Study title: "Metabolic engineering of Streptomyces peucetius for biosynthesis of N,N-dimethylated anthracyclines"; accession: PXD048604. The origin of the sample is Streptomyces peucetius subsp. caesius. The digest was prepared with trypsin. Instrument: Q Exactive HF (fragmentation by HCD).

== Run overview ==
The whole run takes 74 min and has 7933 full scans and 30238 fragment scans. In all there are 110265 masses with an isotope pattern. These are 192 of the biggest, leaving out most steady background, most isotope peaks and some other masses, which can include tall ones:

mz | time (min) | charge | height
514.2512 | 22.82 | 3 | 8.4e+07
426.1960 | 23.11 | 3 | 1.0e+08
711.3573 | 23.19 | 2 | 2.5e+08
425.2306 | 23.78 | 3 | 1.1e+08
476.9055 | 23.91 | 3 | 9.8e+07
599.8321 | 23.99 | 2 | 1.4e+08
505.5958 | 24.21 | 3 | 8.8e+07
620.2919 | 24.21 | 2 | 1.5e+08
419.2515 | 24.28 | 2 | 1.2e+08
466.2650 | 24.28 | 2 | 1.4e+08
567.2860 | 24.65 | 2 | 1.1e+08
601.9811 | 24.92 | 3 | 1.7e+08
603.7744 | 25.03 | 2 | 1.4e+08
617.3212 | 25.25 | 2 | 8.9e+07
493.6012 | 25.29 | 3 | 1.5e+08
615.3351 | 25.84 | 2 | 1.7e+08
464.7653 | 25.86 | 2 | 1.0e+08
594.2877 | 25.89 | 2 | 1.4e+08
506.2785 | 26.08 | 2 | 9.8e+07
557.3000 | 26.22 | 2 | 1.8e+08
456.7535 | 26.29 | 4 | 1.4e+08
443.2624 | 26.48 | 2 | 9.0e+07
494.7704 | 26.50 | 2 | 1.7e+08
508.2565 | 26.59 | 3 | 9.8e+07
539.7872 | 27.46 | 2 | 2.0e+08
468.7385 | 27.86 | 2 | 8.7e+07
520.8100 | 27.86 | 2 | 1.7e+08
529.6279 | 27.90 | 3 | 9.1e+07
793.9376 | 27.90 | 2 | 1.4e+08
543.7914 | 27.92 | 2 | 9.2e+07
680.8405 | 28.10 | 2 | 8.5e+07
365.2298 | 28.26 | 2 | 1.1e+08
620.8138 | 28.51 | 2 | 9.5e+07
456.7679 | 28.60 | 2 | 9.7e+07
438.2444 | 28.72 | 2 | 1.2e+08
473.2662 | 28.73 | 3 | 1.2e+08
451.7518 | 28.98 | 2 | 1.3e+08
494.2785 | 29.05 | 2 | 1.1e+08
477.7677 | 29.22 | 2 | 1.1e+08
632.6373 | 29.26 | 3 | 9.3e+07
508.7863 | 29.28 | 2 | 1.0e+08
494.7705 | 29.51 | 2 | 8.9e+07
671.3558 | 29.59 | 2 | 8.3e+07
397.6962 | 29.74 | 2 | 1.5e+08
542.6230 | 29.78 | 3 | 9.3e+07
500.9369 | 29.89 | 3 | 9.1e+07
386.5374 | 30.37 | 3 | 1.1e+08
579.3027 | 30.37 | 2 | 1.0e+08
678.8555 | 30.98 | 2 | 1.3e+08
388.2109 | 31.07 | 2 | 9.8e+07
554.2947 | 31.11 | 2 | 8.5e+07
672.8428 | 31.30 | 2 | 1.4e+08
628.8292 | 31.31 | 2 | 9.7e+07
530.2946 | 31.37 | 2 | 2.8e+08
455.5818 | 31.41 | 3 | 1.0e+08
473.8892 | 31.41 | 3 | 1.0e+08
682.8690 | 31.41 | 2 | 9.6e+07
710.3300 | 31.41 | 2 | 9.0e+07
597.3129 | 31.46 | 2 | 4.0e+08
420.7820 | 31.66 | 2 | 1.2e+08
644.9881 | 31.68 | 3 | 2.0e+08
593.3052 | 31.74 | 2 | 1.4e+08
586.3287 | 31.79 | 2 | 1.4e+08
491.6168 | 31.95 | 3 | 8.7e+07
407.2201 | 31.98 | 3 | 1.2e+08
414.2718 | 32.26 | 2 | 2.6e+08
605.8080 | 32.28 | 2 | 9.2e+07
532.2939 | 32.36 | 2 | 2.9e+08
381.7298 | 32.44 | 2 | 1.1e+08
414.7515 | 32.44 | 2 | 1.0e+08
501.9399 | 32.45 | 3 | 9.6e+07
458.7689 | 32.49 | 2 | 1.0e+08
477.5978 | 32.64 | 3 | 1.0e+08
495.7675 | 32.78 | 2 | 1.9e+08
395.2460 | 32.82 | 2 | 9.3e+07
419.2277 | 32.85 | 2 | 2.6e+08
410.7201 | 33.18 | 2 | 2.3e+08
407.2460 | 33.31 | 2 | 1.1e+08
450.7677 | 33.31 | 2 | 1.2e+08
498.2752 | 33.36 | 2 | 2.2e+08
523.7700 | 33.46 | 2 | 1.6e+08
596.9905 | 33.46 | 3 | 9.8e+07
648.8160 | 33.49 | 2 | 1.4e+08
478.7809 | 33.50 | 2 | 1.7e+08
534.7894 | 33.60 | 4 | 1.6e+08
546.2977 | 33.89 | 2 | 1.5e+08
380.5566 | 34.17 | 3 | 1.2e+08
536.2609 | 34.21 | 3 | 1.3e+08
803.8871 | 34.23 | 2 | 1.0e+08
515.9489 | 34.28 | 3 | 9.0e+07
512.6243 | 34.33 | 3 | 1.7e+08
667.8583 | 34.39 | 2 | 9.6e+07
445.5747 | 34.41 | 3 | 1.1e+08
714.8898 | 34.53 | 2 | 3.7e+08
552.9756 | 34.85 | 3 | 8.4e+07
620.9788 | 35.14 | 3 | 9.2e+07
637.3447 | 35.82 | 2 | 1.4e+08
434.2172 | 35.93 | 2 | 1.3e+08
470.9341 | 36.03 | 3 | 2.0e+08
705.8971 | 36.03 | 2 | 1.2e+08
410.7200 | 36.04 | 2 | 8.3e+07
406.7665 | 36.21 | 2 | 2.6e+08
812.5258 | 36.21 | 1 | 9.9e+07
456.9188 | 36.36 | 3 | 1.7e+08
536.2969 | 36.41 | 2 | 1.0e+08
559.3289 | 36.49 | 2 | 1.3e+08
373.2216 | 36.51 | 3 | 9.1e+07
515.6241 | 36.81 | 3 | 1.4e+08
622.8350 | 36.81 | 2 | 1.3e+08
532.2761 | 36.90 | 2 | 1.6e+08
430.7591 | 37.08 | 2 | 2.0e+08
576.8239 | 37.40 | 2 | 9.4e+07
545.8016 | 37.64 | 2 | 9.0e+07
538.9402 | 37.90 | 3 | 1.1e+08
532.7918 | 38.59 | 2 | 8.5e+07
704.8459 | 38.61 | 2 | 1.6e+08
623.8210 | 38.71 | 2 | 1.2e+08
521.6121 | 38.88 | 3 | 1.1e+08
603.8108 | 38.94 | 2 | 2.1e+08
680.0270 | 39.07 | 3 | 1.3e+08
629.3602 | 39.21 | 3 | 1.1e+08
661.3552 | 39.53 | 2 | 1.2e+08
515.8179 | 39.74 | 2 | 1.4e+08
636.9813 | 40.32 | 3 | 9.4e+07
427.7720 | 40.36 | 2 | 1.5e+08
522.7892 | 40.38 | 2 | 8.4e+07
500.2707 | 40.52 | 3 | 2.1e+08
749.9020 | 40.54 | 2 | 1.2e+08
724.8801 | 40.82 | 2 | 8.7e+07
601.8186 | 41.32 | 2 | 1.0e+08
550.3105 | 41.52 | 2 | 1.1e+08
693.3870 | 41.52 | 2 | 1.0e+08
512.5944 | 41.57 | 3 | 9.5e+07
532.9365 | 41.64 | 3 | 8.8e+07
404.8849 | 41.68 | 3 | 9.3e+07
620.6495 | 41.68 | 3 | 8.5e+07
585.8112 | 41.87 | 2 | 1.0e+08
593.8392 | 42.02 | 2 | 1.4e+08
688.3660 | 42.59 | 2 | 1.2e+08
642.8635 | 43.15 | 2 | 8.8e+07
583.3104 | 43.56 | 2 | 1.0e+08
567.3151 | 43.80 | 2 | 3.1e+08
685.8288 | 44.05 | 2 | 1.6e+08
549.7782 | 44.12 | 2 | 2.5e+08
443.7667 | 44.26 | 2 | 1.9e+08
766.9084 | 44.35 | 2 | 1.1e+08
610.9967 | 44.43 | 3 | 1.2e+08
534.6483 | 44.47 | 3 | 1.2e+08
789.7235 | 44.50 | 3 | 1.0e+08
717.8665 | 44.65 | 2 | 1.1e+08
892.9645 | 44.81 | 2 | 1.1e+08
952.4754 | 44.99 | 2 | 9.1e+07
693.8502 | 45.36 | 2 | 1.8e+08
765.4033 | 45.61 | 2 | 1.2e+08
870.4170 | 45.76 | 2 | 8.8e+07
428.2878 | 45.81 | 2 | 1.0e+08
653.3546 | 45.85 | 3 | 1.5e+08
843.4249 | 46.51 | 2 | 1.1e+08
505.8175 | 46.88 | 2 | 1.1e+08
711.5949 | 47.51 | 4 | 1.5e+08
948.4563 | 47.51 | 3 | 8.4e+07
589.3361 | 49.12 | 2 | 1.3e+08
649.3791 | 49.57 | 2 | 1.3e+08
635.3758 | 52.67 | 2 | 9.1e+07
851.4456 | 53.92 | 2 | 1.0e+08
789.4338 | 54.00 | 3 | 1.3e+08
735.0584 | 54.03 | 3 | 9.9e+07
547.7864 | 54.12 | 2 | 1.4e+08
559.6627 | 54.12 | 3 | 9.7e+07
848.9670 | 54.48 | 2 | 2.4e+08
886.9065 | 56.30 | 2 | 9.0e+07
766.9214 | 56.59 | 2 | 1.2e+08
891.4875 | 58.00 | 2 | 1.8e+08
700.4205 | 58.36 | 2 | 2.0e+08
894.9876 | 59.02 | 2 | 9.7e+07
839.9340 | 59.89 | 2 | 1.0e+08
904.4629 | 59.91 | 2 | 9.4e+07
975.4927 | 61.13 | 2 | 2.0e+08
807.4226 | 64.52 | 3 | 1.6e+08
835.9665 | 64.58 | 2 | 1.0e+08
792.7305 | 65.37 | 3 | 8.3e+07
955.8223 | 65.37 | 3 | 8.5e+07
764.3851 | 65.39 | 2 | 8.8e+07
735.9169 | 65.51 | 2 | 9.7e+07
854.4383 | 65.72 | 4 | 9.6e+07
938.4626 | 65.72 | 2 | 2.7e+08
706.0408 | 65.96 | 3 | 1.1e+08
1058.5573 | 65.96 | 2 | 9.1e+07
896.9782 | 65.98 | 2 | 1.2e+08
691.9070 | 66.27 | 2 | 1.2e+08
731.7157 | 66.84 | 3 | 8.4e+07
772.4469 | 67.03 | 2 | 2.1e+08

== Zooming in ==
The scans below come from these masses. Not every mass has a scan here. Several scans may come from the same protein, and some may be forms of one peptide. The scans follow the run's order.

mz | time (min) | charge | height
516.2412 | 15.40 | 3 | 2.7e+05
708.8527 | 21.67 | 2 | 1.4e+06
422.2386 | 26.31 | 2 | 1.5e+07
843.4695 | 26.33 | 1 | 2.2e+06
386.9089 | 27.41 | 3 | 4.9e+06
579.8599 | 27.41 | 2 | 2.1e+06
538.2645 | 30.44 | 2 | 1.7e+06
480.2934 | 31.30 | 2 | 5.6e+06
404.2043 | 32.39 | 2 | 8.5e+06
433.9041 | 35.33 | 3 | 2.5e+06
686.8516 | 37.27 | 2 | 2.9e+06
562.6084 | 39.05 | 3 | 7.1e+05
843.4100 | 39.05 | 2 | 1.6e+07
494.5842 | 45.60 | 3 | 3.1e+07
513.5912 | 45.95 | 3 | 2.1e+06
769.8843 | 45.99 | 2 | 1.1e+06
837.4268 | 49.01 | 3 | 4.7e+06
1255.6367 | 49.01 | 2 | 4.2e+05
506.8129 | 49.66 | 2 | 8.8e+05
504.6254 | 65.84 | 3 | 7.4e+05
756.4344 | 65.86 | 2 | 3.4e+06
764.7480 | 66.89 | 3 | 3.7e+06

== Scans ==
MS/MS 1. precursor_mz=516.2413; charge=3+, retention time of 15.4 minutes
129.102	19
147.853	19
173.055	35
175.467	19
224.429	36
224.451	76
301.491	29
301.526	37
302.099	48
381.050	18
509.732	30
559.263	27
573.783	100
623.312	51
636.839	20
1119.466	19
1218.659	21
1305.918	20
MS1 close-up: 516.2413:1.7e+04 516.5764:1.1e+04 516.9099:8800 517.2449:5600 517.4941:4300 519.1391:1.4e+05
What each peak is: 573.78 y10++, 623.31 y11++, 173.06 b2, 302.10 b3, 129.10 y1-H2O
Candidates, best first:
1. DGEVGEDEGRRAEK [low]
Source protein: Ribosome-recycling factor (frr, A0ABY6IET0), if the peptide is right

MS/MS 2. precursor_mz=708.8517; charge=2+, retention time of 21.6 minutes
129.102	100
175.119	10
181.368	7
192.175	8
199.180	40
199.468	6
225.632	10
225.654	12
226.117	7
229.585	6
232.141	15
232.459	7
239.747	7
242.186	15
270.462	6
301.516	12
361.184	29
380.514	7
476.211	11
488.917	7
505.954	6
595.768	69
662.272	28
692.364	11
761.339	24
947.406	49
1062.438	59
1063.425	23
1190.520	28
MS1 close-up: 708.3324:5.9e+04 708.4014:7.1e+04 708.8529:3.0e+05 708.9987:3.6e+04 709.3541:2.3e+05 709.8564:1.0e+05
What each peak is: 175.12 y1, 232.14 y2, 361.18 y3, 476.21 y4, 662.27 y6, 761.34 y7, 947.41 y9, 1062.44 y10, 1190.52 y11, 595.77 y11++, 199.18 a2, 242.19 internal-IK
Candidates, best first:
1. LIKDGEVGEDEGR [high]
Source protein: Ribosome-recycling factor (frr, A0ABY6IET0)

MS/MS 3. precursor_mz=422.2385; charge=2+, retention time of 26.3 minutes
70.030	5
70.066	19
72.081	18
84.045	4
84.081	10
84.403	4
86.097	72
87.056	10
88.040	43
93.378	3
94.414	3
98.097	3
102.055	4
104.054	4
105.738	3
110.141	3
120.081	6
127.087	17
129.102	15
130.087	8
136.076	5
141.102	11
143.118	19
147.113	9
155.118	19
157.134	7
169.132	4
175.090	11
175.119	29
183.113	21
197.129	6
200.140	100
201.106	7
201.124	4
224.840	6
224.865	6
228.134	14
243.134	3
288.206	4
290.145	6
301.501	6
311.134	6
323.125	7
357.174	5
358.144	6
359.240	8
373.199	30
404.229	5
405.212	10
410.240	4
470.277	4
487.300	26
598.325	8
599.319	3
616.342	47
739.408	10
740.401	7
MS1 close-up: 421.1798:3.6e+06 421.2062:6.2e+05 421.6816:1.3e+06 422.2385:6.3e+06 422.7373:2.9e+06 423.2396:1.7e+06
What each peak is: 175.12 y1, 288.21 y2, 359.24 y3, 487.30 y4, 616.34 y5, 228.13 b2, 357.17 b3, 470.28 y4-NH3, 599.32 y5-NH3, 87.06 a1, 200.14 a2, 243.13 internal-IE, 84.05 imm. E-H2O, 86.10 imm. L/I, 102.06 imm. E
Candidates, best first:
1. NIEQAIR [high]
Source protein: Ribosome-recycling factor (frr, A0ABY6IET0)

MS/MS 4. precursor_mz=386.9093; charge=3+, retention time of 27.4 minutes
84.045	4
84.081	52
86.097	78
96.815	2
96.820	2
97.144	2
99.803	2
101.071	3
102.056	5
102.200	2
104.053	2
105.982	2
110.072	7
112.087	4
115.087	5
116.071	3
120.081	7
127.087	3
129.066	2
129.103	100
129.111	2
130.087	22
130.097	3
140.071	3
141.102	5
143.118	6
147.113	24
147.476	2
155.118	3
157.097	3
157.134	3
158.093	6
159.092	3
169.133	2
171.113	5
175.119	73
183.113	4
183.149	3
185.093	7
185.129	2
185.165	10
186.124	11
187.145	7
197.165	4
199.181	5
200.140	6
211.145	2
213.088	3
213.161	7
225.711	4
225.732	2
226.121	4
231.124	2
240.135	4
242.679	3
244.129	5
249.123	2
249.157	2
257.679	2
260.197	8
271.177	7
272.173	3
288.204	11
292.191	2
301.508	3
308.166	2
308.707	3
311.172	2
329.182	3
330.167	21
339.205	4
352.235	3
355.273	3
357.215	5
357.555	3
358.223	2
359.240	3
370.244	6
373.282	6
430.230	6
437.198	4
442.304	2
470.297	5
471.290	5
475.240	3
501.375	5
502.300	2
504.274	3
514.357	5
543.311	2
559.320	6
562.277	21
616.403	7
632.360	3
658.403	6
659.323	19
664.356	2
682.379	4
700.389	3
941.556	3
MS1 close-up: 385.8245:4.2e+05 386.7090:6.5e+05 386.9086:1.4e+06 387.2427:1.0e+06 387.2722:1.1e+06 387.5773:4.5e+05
What each peak is: 147.11 y1, 260.20 y2, 373.28 y3, 187.15 y3++, 501.38 y4, 616.40 y5, 308.71 y5++, 200.14 b2, 329.18 b3, 430.23 b4, 543.31 b5, 129.10 y1-H2O, 130.09 y1-NH3, 355.27 y3-H2O, 242.68 y4-NH3++, 941.56 y8-H2O, 471.29 y8-H2O++, 183.11 b2-NH3, 311.17 b3-H2O, 330.17 internal-TID, 357.22 internal-IDK, 470.30 internal-IDKL, 84.05 imm. E-H2O, 84.08 imm. K-NH3, 86.10 imm. L/I, 102.06 imm. E
Candidates, best first:
1. AKETIDKLIK [high]
Source protein: Ribosome-recycling factor (frr, A0ABY6IET0)

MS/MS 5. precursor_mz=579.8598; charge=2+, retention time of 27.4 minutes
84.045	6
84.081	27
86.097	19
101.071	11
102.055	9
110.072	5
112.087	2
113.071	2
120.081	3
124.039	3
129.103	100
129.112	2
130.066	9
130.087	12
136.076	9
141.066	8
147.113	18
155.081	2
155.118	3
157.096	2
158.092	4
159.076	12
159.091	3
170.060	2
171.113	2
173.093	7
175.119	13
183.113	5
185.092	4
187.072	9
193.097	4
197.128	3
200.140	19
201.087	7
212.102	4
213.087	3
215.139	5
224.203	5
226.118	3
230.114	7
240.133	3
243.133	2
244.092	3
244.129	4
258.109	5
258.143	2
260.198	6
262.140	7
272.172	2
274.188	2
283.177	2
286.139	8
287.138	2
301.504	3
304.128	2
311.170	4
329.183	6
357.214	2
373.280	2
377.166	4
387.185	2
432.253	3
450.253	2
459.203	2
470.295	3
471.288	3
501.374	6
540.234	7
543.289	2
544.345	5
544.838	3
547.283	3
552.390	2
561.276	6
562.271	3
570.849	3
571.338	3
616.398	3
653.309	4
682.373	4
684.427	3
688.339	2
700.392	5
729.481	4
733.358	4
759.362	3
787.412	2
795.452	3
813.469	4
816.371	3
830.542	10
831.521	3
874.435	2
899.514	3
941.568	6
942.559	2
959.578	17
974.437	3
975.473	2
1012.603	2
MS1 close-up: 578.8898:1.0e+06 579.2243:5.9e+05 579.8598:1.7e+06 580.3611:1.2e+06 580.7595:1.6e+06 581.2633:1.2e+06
Same neutral mass as scan 4, in a different charge state and at about the same time. Shared peaks include scan 4's b2, b3, y1, y2, y3, y4 and y5.
What each peak is: 147.11 y1, 260.20 y2, 373.28 y3, 501.37 y4, 616.40 y5, 729.48 y6, 830.54 y7, 959.58 y8, 544.35 y9++, 200.14 b2, 329.18 b3, 899.51 b8, 1012.60 b9, 129.10 y1-H2O, 130.09 y1-NH3, 941.57 y8-H2O, 942.56 y8-NH3, 471.29 y8-H2O++, 183.11 b2-NH3, 311.17 b3-H2O, 570.85 p-H2O++, 571.34 p-NH3++, 357.21 internal-IDK, 470.30 internal-IDKL, 84.05 imm. E-H2O, 84.08 imm. K-NH3, 86.10 imm. L/I, 102.06 imm. E
Candidates, best first:
1. AKETIDKLIK [high]
Source protein: Ribosome-recycling factor (frr, A0ABY6IET0)

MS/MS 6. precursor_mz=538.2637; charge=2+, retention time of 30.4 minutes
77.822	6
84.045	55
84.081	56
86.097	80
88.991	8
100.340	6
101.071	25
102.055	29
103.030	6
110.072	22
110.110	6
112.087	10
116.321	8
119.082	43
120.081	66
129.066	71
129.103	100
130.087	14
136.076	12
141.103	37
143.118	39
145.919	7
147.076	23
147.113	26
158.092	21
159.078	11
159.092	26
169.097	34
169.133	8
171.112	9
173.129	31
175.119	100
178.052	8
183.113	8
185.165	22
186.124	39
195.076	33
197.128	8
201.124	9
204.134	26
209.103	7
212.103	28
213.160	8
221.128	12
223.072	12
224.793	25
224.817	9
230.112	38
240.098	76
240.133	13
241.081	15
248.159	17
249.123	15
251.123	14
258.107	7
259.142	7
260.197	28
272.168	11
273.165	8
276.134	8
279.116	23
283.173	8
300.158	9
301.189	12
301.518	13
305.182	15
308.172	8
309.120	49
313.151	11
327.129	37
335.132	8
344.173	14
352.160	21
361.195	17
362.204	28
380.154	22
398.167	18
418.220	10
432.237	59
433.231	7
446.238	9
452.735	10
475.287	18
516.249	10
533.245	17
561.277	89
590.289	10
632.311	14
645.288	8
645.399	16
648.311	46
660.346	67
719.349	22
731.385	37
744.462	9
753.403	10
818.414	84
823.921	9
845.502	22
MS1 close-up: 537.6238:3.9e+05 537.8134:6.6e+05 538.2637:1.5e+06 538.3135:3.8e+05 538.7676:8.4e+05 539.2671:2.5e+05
What each peak is: 175.12 y1, 361.20 y2, 432.24 y3, 561.28 y4, 660.35 y5, 731.39 y6, 818.41 y7, 258.11 b2, 158.09 y1-NH3, 344.17 y2-NH3, 240.10 b2-H2O, 241.08 b2-NH3, 327.13 b3-H2O, 398.17 b4-H2O, 102.06 a1, 230.11 a2, 84.05 imm. E-H2O, 101.07 imm. Q, 112.09 imm. R-NH3, 159.09 imm. W
Candidates, best first:
1. EQSAVEAWR [high]
Apparently also in the isolation window: TQTVAVLGTGK/2 at m/z 537.81, with 147.11 y1, 204.13 y2, 305.18 y3, 362.20 y4, 475.29 y5, 744.46 y8

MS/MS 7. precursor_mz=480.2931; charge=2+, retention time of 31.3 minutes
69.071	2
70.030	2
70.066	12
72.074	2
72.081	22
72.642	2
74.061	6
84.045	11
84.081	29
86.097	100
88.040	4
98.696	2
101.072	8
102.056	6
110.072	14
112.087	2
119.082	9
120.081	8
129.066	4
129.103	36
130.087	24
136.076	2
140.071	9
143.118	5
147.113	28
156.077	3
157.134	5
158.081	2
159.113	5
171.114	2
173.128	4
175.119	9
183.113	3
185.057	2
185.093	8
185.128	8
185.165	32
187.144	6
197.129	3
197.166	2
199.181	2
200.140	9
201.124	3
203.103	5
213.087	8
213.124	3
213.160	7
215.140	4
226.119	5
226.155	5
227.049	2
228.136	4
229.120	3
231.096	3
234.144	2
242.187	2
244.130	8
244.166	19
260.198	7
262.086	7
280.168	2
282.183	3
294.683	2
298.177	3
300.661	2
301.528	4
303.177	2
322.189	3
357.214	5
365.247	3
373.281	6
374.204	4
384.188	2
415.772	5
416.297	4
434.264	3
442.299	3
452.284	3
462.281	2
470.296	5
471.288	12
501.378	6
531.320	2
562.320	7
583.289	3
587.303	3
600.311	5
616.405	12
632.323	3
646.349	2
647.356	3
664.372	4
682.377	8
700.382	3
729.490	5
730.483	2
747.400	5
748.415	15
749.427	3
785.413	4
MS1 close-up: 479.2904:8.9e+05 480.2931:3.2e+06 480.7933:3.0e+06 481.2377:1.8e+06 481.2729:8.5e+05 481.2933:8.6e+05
Relative to scan 5, this peptide measures about 199.13 Da lighter. The peaks in common include that scan's y1, y2, y3, y4, y5 and y6. Moved by the same mass: scan 5's b8 to 700.38 (b6 here).
What each peak is: 147.11 y1, 260.20 y2, 373.28 y3, 501.38 y4, 616.41 y5, 729.49 y6, 365.25 y6++, 415.77 y7++, 231.10 b2, 587.30 b5, 700.38 b6, 129.10 y1-H2O, 130.09 y1-NH3, 242.19 y2-H2O, 213.09 b2-H2O, 682.38 b6-H2O, 102.06 a1, 203.10 a2, 471.29 p-H2O++, 357.21 internal-IDK, 470.30 internal-IDKL, 74.06 imm. T, 84.05 imm. E-H2O, 84.08 imm. K-NH3, 86.10 imm. L/I, 88.04 imm. D
Candidates, best first:
1. ETIDKLIK [high]
Source protein: Ribosome-recycling factor (frr, A0ABY6IET0)

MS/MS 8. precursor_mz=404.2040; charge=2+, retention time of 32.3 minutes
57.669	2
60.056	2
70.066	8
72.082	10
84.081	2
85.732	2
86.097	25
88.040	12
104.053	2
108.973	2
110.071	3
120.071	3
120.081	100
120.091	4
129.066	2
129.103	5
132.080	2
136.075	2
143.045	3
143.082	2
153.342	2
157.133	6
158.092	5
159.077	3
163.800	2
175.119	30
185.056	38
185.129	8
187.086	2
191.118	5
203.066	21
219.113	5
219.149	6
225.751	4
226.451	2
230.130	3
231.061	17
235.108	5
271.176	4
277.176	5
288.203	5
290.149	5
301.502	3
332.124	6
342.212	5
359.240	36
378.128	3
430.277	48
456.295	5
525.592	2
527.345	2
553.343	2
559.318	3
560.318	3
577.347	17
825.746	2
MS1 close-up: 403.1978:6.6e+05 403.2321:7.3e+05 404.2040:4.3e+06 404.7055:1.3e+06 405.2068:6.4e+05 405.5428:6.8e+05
What each peak is: 175.12 y1, 288.20 y2, 359.24 y3, 430.28 y4, 577.35 y5, 231.06 b2, 378.13 b3, 158.09 y1-NH3, 271.18 y2-NH3, 342.21 y3-NH3, 560.32 y5-NH3, 88.04 a1, 203.07 a2, 143.08 internal-AA, 157.13 internal-AI-CO, 185.13 internal-AI, 191.12 internal-FA-CO, 219.11 internal-FA, 290.15 internal-FAA, 86.10 imm. L/I, 120.08 imm. F
Candidates, best first:
1. DDFAAIR [high]
Source protein: Ribosome-recycling factor (frr, A0ABY6IET0)

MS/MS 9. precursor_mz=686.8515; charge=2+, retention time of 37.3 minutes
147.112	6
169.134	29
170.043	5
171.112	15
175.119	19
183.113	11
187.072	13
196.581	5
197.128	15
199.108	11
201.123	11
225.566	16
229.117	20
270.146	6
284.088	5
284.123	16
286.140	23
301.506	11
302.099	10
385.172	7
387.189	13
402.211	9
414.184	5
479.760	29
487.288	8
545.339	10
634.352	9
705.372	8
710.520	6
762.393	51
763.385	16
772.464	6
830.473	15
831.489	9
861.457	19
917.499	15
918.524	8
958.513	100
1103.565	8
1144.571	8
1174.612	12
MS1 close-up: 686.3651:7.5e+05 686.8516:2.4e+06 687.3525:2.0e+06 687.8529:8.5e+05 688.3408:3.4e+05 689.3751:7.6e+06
What each peak is: 175.12 y1, 545.34 y5, 705.37 y6, 762.39 y7, 861.46 y8, 958.51 y9, 479.76 y9++, 1144.57 y11, 229.12 b2, 286.14 b3, 201.12 a2, 169.13 internal-PV-CO, 171.11 internal-AV, 187.07 internal-GE, 197.13 internal-PV, 284.09 internal-DGE-H2O, 284.12 internal-GEP, 302.10 internal-DGE
Candidates, best first:
1. LDGEPVGC(+57.02)ISAVR [high]

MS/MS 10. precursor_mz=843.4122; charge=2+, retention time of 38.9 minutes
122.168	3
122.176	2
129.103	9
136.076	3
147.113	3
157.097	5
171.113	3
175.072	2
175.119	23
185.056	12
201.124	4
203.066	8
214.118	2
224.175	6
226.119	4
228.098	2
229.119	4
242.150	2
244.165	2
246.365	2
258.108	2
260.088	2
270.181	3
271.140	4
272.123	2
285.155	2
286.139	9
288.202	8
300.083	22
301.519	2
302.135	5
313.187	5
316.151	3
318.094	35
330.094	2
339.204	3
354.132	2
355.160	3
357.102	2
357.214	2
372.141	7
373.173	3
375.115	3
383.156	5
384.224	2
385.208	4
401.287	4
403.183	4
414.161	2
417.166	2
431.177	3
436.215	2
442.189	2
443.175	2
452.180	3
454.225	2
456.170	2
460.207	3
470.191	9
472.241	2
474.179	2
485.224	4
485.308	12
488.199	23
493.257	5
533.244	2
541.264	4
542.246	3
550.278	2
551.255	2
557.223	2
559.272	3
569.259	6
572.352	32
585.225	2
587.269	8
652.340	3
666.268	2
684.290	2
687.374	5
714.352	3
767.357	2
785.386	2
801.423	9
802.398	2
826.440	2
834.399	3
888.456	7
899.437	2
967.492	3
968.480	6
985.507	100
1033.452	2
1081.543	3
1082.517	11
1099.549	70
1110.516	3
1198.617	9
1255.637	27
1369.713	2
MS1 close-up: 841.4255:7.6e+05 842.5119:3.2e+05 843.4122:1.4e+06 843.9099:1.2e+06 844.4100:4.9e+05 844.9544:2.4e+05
What each peak is: 175.12 y1, 288.20 y2, 401.29 y3, 572.35 y5, 687.37 y6, 801.42 y7, 888.46 y8, 985.51 y9, 493.26 y9++, 1099.55 y10, 550.28 y10++, 1198.62 y11, 1255.64 y12, 203.07 b2, 318.09 b3, 431.18 b4, 488.20 b5, 587.27 b6, 436.22 y8-NH3++, 967.49 y9-H2O, 968.48 y9-NH3, 1081.54 y10-H2O, 1082.52 y10-NH3, 185.06 b2-H2O, 300.08 b3-H2O, 470.19 b5-H2O, 569.26 b6-H2O, 684.29 b7-NH3, 175.07 a2, 403.18 a4, 460.21 a5, 559.27 a6, 834.40 p-H2O++, 129.10 internal-GV-CO, 157.10 internal-GV, 171.11 internal-LG, 201.12 internal-DL-CO, 214.12 internal-VN, 229.12 internal-DL, 270.18 internal-LGV, 271.14 internal-GVN, 285.16 internal-GNI, 286.14 internal-DLG, 316.15 internal-SDL, 373.17 internal-SDLG, 384.22 internal-LGVN, 385.21 internal-DLGV, 414.16 internal-PSND, 585.23 internal-PSNDGN
Candidates, best first:
1. DSDLGVNPSNDGNIIR [high]
Source protein: Ribosome-recycling factor (frr, A0ABY6IET0)

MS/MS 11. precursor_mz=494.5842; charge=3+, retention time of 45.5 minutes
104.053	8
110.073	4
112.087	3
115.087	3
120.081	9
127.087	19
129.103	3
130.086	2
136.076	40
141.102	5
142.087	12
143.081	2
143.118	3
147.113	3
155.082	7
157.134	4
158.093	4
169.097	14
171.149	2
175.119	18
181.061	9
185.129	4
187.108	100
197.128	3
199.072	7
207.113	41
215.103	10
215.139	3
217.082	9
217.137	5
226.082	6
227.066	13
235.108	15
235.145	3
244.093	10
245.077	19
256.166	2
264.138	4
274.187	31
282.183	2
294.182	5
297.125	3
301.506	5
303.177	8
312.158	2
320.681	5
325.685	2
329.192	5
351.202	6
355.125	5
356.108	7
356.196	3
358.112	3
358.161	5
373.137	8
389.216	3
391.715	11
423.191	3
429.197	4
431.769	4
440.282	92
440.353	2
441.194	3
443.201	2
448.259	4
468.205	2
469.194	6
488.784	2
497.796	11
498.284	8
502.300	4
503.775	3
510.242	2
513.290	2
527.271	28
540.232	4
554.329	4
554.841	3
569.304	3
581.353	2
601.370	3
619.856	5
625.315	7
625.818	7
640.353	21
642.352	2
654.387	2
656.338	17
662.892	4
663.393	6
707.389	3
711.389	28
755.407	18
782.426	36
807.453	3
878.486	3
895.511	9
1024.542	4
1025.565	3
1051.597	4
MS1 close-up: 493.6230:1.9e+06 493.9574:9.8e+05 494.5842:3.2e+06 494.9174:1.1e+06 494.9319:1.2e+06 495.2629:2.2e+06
What each peak is: 175.12 y1, 303.18 y2, 527.27 y4, 264.14 y4++, 640.35 y5, 320.68 y5++, 711.39 y6, 356.20 y6++, 782.43 y7, 391.72 y7++, 895.51 y8, 448.26 y8++, 1024.54 y9, 215.10 b2, 158.09 y1-NH3, 510.24 y4-NH3, 878.49 y8-NH3, 503.78 y9-H2O++, 625.32 y11-H2O++, 625.82 y11-NH3++, 187.11 a2, 256.17 internal-IAA, 355.13 internal-QDE-H2O, 358.16 internal-DEI, 373.14 internal-QDE, 429.20 internal-DEIA, 110.07 imm. H, 112.09 imm. R-NH3
Candidates, best first:
1. DVQDEIAALSHQR [high]

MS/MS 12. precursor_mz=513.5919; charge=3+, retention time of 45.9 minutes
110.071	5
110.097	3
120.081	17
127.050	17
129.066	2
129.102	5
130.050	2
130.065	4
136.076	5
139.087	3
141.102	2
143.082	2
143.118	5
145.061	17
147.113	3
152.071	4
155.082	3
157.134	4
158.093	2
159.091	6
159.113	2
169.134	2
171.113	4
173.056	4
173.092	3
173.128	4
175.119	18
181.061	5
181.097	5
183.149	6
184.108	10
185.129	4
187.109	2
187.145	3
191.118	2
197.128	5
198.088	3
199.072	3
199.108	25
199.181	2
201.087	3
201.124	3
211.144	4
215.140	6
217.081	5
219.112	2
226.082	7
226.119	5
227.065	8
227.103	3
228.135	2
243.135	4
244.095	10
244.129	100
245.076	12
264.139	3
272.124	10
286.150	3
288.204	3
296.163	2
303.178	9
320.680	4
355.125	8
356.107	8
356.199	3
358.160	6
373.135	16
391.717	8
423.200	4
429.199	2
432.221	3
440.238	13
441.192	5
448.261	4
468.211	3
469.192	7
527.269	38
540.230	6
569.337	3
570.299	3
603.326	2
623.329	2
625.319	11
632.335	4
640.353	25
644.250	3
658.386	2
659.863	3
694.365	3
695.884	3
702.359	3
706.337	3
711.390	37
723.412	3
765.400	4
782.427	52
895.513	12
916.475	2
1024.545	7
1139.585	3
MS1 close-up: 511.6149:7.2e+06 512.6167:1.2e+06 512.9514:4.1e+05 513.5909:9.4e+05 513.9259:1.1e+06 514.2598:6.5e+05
Compared with scan 11, the neutral mass is about 57.02 Da heavier. The peaks in common include that scan's y5++, y6, y6++, y7, y7++, y8, y8++ and y9. Moved by the same mass: that scan's b2 to 272.12.
What each peak is: 175.12 y1, 303.18 y2, 440.24 y3, 527.27 y4, 264.14 y4++, 640.35 y5, 320.68 y5++, 711.39 y6, 356.20 y6++, 782.43 y7, 391.72 y7++, 895.51 y8, 448.26 y8++, 1024.55 y9, 1139.59 y10, 570.30 y10++, 173.06 b1, 272.12 b2, 644.25 b5, 158.09 y1-NH3, 286.15 y2-NH3, 623.33 y5-NH3, 694.37 y6-NH3, 765.40 y7-NH3, 625.32 y11-H2O++, 145.06 a1, 244.13 a2, 143.08 internal-AA, 157.13 internal-IA-CO, 173.13 internal-LS-CO, 185.13 internal-IA, 201.12 internal-LS, 215.14 internal-EI-CO, 217.08 internal-DE-CO, 227.07 internal-DE-H2O, 228.14 internal-VQ, 243.14 internal-EI, 244.10 internal-QD, 245.08 internal-DE, 355.13 internal-QDE-H2O, 358.16 internal-DEI, 373.14 internal-QDE, 429.20 internal-DEIA, 110.07 imm. H
Candidates, best first:
1. (+57.02)-DVQDEIAALSHQR [fairly high]

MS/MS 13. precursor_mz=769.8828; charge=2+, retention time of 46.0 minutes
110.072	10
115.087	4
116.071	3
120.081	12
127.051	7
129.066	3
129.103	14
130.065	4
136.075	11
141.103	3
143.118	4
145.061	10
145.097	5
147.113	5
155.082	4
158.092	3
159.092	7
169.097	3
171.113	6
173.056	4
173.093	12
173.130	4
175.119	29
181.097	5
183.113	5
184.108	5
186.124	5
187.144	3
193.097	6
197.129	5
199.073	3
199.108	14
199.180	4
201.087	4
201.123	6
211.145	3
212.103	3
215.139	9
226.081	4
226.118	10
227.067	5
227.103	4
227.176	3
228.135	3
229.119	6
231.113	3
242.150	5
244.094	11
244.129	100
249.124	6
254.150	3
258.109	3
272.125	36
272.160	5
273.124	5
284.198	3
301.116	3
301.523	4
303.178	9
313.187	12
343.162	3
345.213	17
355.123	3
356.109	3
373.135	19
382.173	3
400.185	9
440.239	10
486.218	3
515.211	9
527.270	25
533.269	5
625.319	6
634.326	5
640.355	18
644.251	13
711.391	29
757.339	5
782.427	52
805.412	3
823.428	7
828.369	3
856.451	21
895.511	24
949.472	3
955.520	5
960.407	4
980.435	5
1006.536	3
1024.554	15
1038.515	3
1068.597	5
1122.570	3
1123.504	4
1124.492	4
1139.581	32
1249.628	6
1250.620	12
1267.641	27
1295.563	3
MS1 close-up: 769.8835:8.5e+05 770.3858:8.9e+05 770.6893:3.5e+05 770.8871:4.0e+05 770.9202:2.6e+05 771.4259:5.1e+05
The same neutral mass as scan 12, at another charge and at about the same time. Shared peaks include that scan's y3, y4, y5, y6, y7, y8, y9 and y10.
What each peak is: 175.12 y1, 303.18 y2, 440.24 y3, 527.27 y4, 640.36 y5, 711.39 y6, 782.43 y7, 895.51 y8, 1024.55 y9, 1139.58 y10, 1267.64 y11, 634.33 y11++, 173.06 b1, 272.13 b2, 400.19 b3, 515.21 b4, 644.25 b5, 757.34 b6, 828.37 b7, 158.09 y1-NH3, 1006.54 y9-H2O, 1249.63 y11-H2O, 1250.62 y11-NH3, 625.32 y11-H2O++, 382.17 b3-H2O, 145.06 a1, 244.13 a2, 173.13 internal-LS-CO, 183.11 internal-LS-H2O, 201.12 internal-LS, 228.14 internal-VQ, 244.09 internal-QD, 254.15 internal-ALS-H2O, 272.16 internal-ALS, 343.16 internal-VQD, 355.12 internal-QDE-H2O, 373.14 internal-QDE, 486.22 internal-QDEI, 110.07 imm. H
Candidates, best first:
1. (+57.02)-DVQDEIAALSHQR [fairly high]

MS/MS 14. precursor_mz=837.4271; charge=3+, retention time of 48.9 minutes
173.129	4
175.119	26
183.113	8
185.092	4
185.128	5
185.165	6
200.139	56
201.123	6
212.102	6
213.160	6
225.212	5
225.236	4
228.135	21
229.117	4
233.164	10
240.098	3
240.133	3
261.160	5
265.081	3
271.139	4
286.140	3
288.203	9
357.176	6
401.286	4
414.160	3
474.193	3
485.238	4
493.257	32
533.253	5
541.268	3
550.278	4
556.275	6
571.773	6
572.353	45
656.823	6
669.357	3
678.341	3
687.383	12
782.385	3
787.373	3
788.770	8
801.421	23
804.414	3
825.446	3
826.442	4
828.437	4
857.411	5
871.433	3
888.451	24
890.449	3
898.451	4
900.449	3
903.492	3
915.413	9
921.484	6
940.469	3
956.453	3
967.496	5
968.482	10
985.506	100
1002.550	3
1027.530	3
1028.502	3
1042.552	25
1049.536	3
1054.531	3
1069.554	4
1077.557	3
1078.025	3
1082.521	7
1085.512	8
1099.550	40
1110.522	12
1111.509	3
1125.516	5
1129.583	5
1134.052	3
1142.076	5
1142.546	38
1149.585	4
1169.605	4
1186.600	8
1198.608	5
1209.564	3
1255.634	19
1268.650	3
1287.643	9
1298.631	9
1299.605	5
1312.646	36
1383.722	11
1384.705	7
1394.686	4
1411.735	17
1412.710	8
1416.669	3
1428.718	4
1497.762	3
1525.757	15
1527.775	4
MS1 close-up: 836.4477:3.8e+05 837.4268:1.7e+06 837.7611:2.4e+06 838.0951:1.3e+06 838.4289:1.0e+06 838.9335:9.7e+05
Compared with scan 10, this peptide measures about 824.45 Da heavier. The peaks in common include that scan's y6, y7, y8, y9, y9++, y10, y10++ and y11. Moved by the same mass: scan 10's b2 to 1027.53 (b9 here), b3 to 1142.55 (b10 here), b4 to 1255.63 (b11 here), b5 to 1312.65 (b12 here), b6 to 1411.74 (b13 here).
What each peak is: 175.12 y1, 288.20 y2, 401.29 y3, 572.35 y5, 687.38 y6, 801.42 y7, 888.45 y8, 985.51 y9, 493.26 y9++, 1099.55 y10, 550.28 y10++, 1198.61 y11, 1077.56 y20++, 1142.08 y21++, 228.14 b2, 357.18 b3, 485.24 b4, 556.28 b5, 669.36 b6, 825.45 b7, 940.47 b8, 1027.53 b9, 1142.55 b10, 571.77 b10++, 1255.63 b11, 1312.65 b12, 656.82 b12++, 1411.74 b13, 1525.76 b14, 871.43 y8-NH3, 967.50 y9-H2O, 968.48 y9-NH3, 1082.52 y10-NH3, 541.27 y10-H2O++, 1125.52 b10-NH3, 1394.69 b13-NH3, 200.14 a2, 1383.72 a13, 1497.76 a14, 185.09 internal-PS, 185.13 internal-AI, 201.12 internal-DL-CO, 212.10 internal-NP, 229.12 internal-DL, 271.14 internal-GVN, 286.14 internal-DLG, 414.16 internal-PSND, 474.19 internal-RDSD
Candidates, best first:
1. NIEQAIRDSDLGVNPSNDGNIIR [high]
Source protein: Ribosome-recycling factor (frr, A0ABY6IET0)

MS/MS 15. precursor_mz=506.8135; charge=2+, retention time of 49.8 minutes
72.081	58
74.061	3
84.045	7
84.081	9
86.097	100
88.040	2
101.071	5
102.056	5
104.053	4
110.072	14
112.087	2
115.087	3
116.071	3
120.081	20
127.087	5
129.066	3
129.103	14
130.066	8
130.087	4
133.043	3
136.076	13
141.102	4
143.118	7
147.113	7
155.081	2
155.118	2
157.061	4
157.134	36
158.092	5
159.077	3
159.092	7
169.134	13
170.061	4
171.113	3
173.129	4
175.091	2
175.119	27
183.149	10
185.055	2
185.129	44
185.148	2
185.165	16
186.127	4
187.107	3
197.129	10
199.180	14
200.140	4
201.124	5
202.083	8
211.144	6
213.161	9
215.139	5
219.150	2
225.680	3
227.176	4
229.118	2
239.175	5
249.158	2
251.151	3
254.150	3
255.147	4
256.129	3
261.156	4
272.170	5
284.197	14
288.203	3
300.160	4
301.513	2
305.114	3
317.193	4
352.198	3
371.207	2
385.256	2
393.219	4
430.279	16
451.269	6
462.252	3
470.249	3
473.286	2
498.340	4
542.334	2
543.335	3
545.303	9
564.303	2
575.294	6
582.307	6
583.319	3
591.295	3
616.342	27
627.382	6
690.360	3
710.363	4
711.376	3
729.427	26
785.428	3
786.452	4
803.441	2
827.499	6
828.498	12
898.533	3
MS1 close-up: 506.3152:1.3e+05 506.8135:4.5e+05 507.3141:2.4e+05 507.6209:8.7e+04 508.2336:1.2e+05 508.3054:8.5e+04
What each peak is: 175.12 y1, 317.19 y3, 430.28 y4, 545.30 y5, 616.34 y6, 729.43 y7, 828.50 y8, 185.13 b2, 284.20 b3, 158.09 y1-NH3, 300.16 y6-NH3++, 157.13 a2, 185.17 internal-LV-CO, 201.12 internal-DL-CO, 213.16 internal-LV, 229.12 internal-DL, 72.08 imm. V, 86.10 imm. L/I, 88.04 imm. D, 112.09 imm. R-NH3
Candidates, best first:
1. ALVLADLAAR [high]
Source protein: Uncharacterized protein (OGH68_16305, A0ABY6I7H8)
Apparently also in the isolation window: IASLELIPR/2 at m/z 506.32, with 272.17 y2, 385.26 y3, 498.34 y4, 627.38 y5, 827.50 y7, 898.53 y8

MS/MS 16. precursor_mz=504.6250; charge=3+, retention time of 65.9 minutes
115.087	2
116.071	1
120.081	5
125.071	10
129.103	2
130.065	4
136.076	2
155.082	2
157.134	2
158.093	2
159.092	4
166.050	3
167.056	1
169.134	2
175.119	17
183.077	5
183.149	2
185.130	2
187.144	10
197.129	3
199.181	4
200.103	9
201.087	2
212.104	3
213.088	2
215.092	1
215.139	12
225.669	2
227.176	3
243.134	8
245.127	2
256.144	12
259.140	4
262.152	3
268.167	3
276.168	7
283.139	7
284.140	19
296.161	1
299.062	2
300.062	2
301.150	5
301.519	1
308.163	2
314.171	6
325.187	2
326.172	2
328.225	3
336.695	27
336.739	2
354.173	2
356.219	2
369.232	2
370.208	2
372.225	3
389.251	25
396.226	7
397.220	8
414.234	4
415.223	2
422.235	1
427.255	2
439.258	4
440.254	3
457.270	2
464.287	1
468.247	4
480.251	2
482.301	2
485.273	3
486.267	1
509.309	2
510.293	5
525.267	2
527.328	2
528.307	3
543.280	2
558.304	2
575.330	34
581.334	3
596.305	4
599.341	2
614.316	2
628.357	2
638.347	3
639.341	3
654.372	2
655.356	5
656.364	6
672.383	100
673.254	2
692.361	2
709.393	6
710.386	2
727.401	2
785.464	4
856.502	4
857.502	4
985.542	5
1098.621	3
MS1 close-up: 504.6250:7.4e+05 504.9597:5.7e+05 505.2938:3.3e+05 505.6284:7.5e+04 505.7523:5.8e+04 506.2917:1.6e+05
What each peak is: 175.12 y1, 276.17 y2, 389.25 y3, 575.33 y4, 672.38 y5, 336.70 y5++, 785.46 y6, 856.50 y7, 985.54 y8, 1098.62 y9, 200.10 b2, 301.15 b3, 414.23 b4, 527.33 b5, 656.36 b6, 727.40 b7, 158.09 y1-NH3, 259.14 y2-NH3, 372.23 y3-NH3, 558.30 y4-NH3, 654.37 y5-H2O, 655.36 y5-NH3, 183.08 b2-NH3, 283.14 b3-H2O, 396.23 b4-H2O, 509.31 b5-H2O, 510.29 b5-NH3, 638.35 b6-H2O, 639.34 b6-NH3, 709.39 b7-H2O, 710.39 b7-NH3, 157.13 internal-AL-CO, 185.13 internal-AL, 187.14 internal-TL-CO, 197.13 internal-TL-H2O, 199.18 internal-LI-CO, 201.09 internal-EA, 215.14 internal-TL, 227.18 internal-LI, 243.13 internal-IE, 256.14 internal-PW-CO, 284.14 internal-PW, 296.16 internal-IEA-H2O, 314.17 internal-IEA, 328.23 internal-TLI, 356.22 internal-LIE, 427.26 internal-LIEA, 159.09 imm. W, 857.50 y7 isotope
Candidates, best first:
1. AQTLIEALPWLTR [high]

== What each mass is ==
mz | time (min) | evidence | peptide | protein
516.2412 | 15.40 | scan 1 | DGEVGEDEGRRAEK (uncertain) | frr, if the peptide is right
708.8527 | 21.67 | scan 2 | LIKDGEVGEDEGR | frr
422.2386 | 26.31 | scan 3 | NIEQAIR | frr
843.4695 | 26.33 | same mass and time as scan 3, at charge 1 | NIEQAIR | frr
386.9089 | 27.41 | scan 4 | AKETIDKLIK | frr
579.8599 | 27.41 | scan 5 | AKETIDKLIK | frr
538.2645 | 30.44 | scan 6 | EQSAVEAWR | -
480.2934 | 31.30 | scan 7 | ETIDKLIK | frr
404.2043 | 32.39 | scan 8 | DDFAAIR | frr
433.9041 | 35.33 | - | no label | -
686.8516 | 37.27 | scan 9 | LDGEPVGC(+57.02)ISAVR | -
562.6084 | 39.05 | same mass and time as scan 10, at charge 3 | DSDLGVNPSNDGNIIR | frr
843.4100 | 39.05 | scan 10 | DSDLGVNPSNDGNIIR | frr
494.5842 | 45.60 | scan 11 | DVQDEIAALSHQR | -
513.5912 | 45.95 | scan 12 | (+57.02)-DVQDEIAALSHQR | -
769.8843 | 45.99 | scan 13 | (+57.02)-DVQDEIAALSHQR | -
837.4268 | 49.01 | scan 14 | NIEQAIRDSDLGVNPSNDGNIIR | frr
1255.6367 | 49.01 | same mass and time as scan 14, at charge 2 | NIEQAIRDSDLGVNPSNDGNIIR | frr
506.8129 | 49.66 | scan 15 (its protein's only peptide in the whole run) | ALVLADLAAR | Uncharacterized protein (A0ABY6I7H8) (rests on one peptide)
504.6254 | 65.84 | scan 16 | AQTLIEALPWLTR | -
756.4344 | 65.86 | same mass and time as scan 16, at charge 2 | AQTLIEALPWLTR | -
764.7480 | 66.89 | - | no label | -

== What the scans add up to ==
- Scans 2, 3, 4, 5, 7, 8, 10 and 14: 7 peptides of Ribosome-recycling factor (frr, A0ABY6IET0). These scans cover residues 22-28, 77-99 and 135-154 of its 185 residues. Scan 1 may belong here too.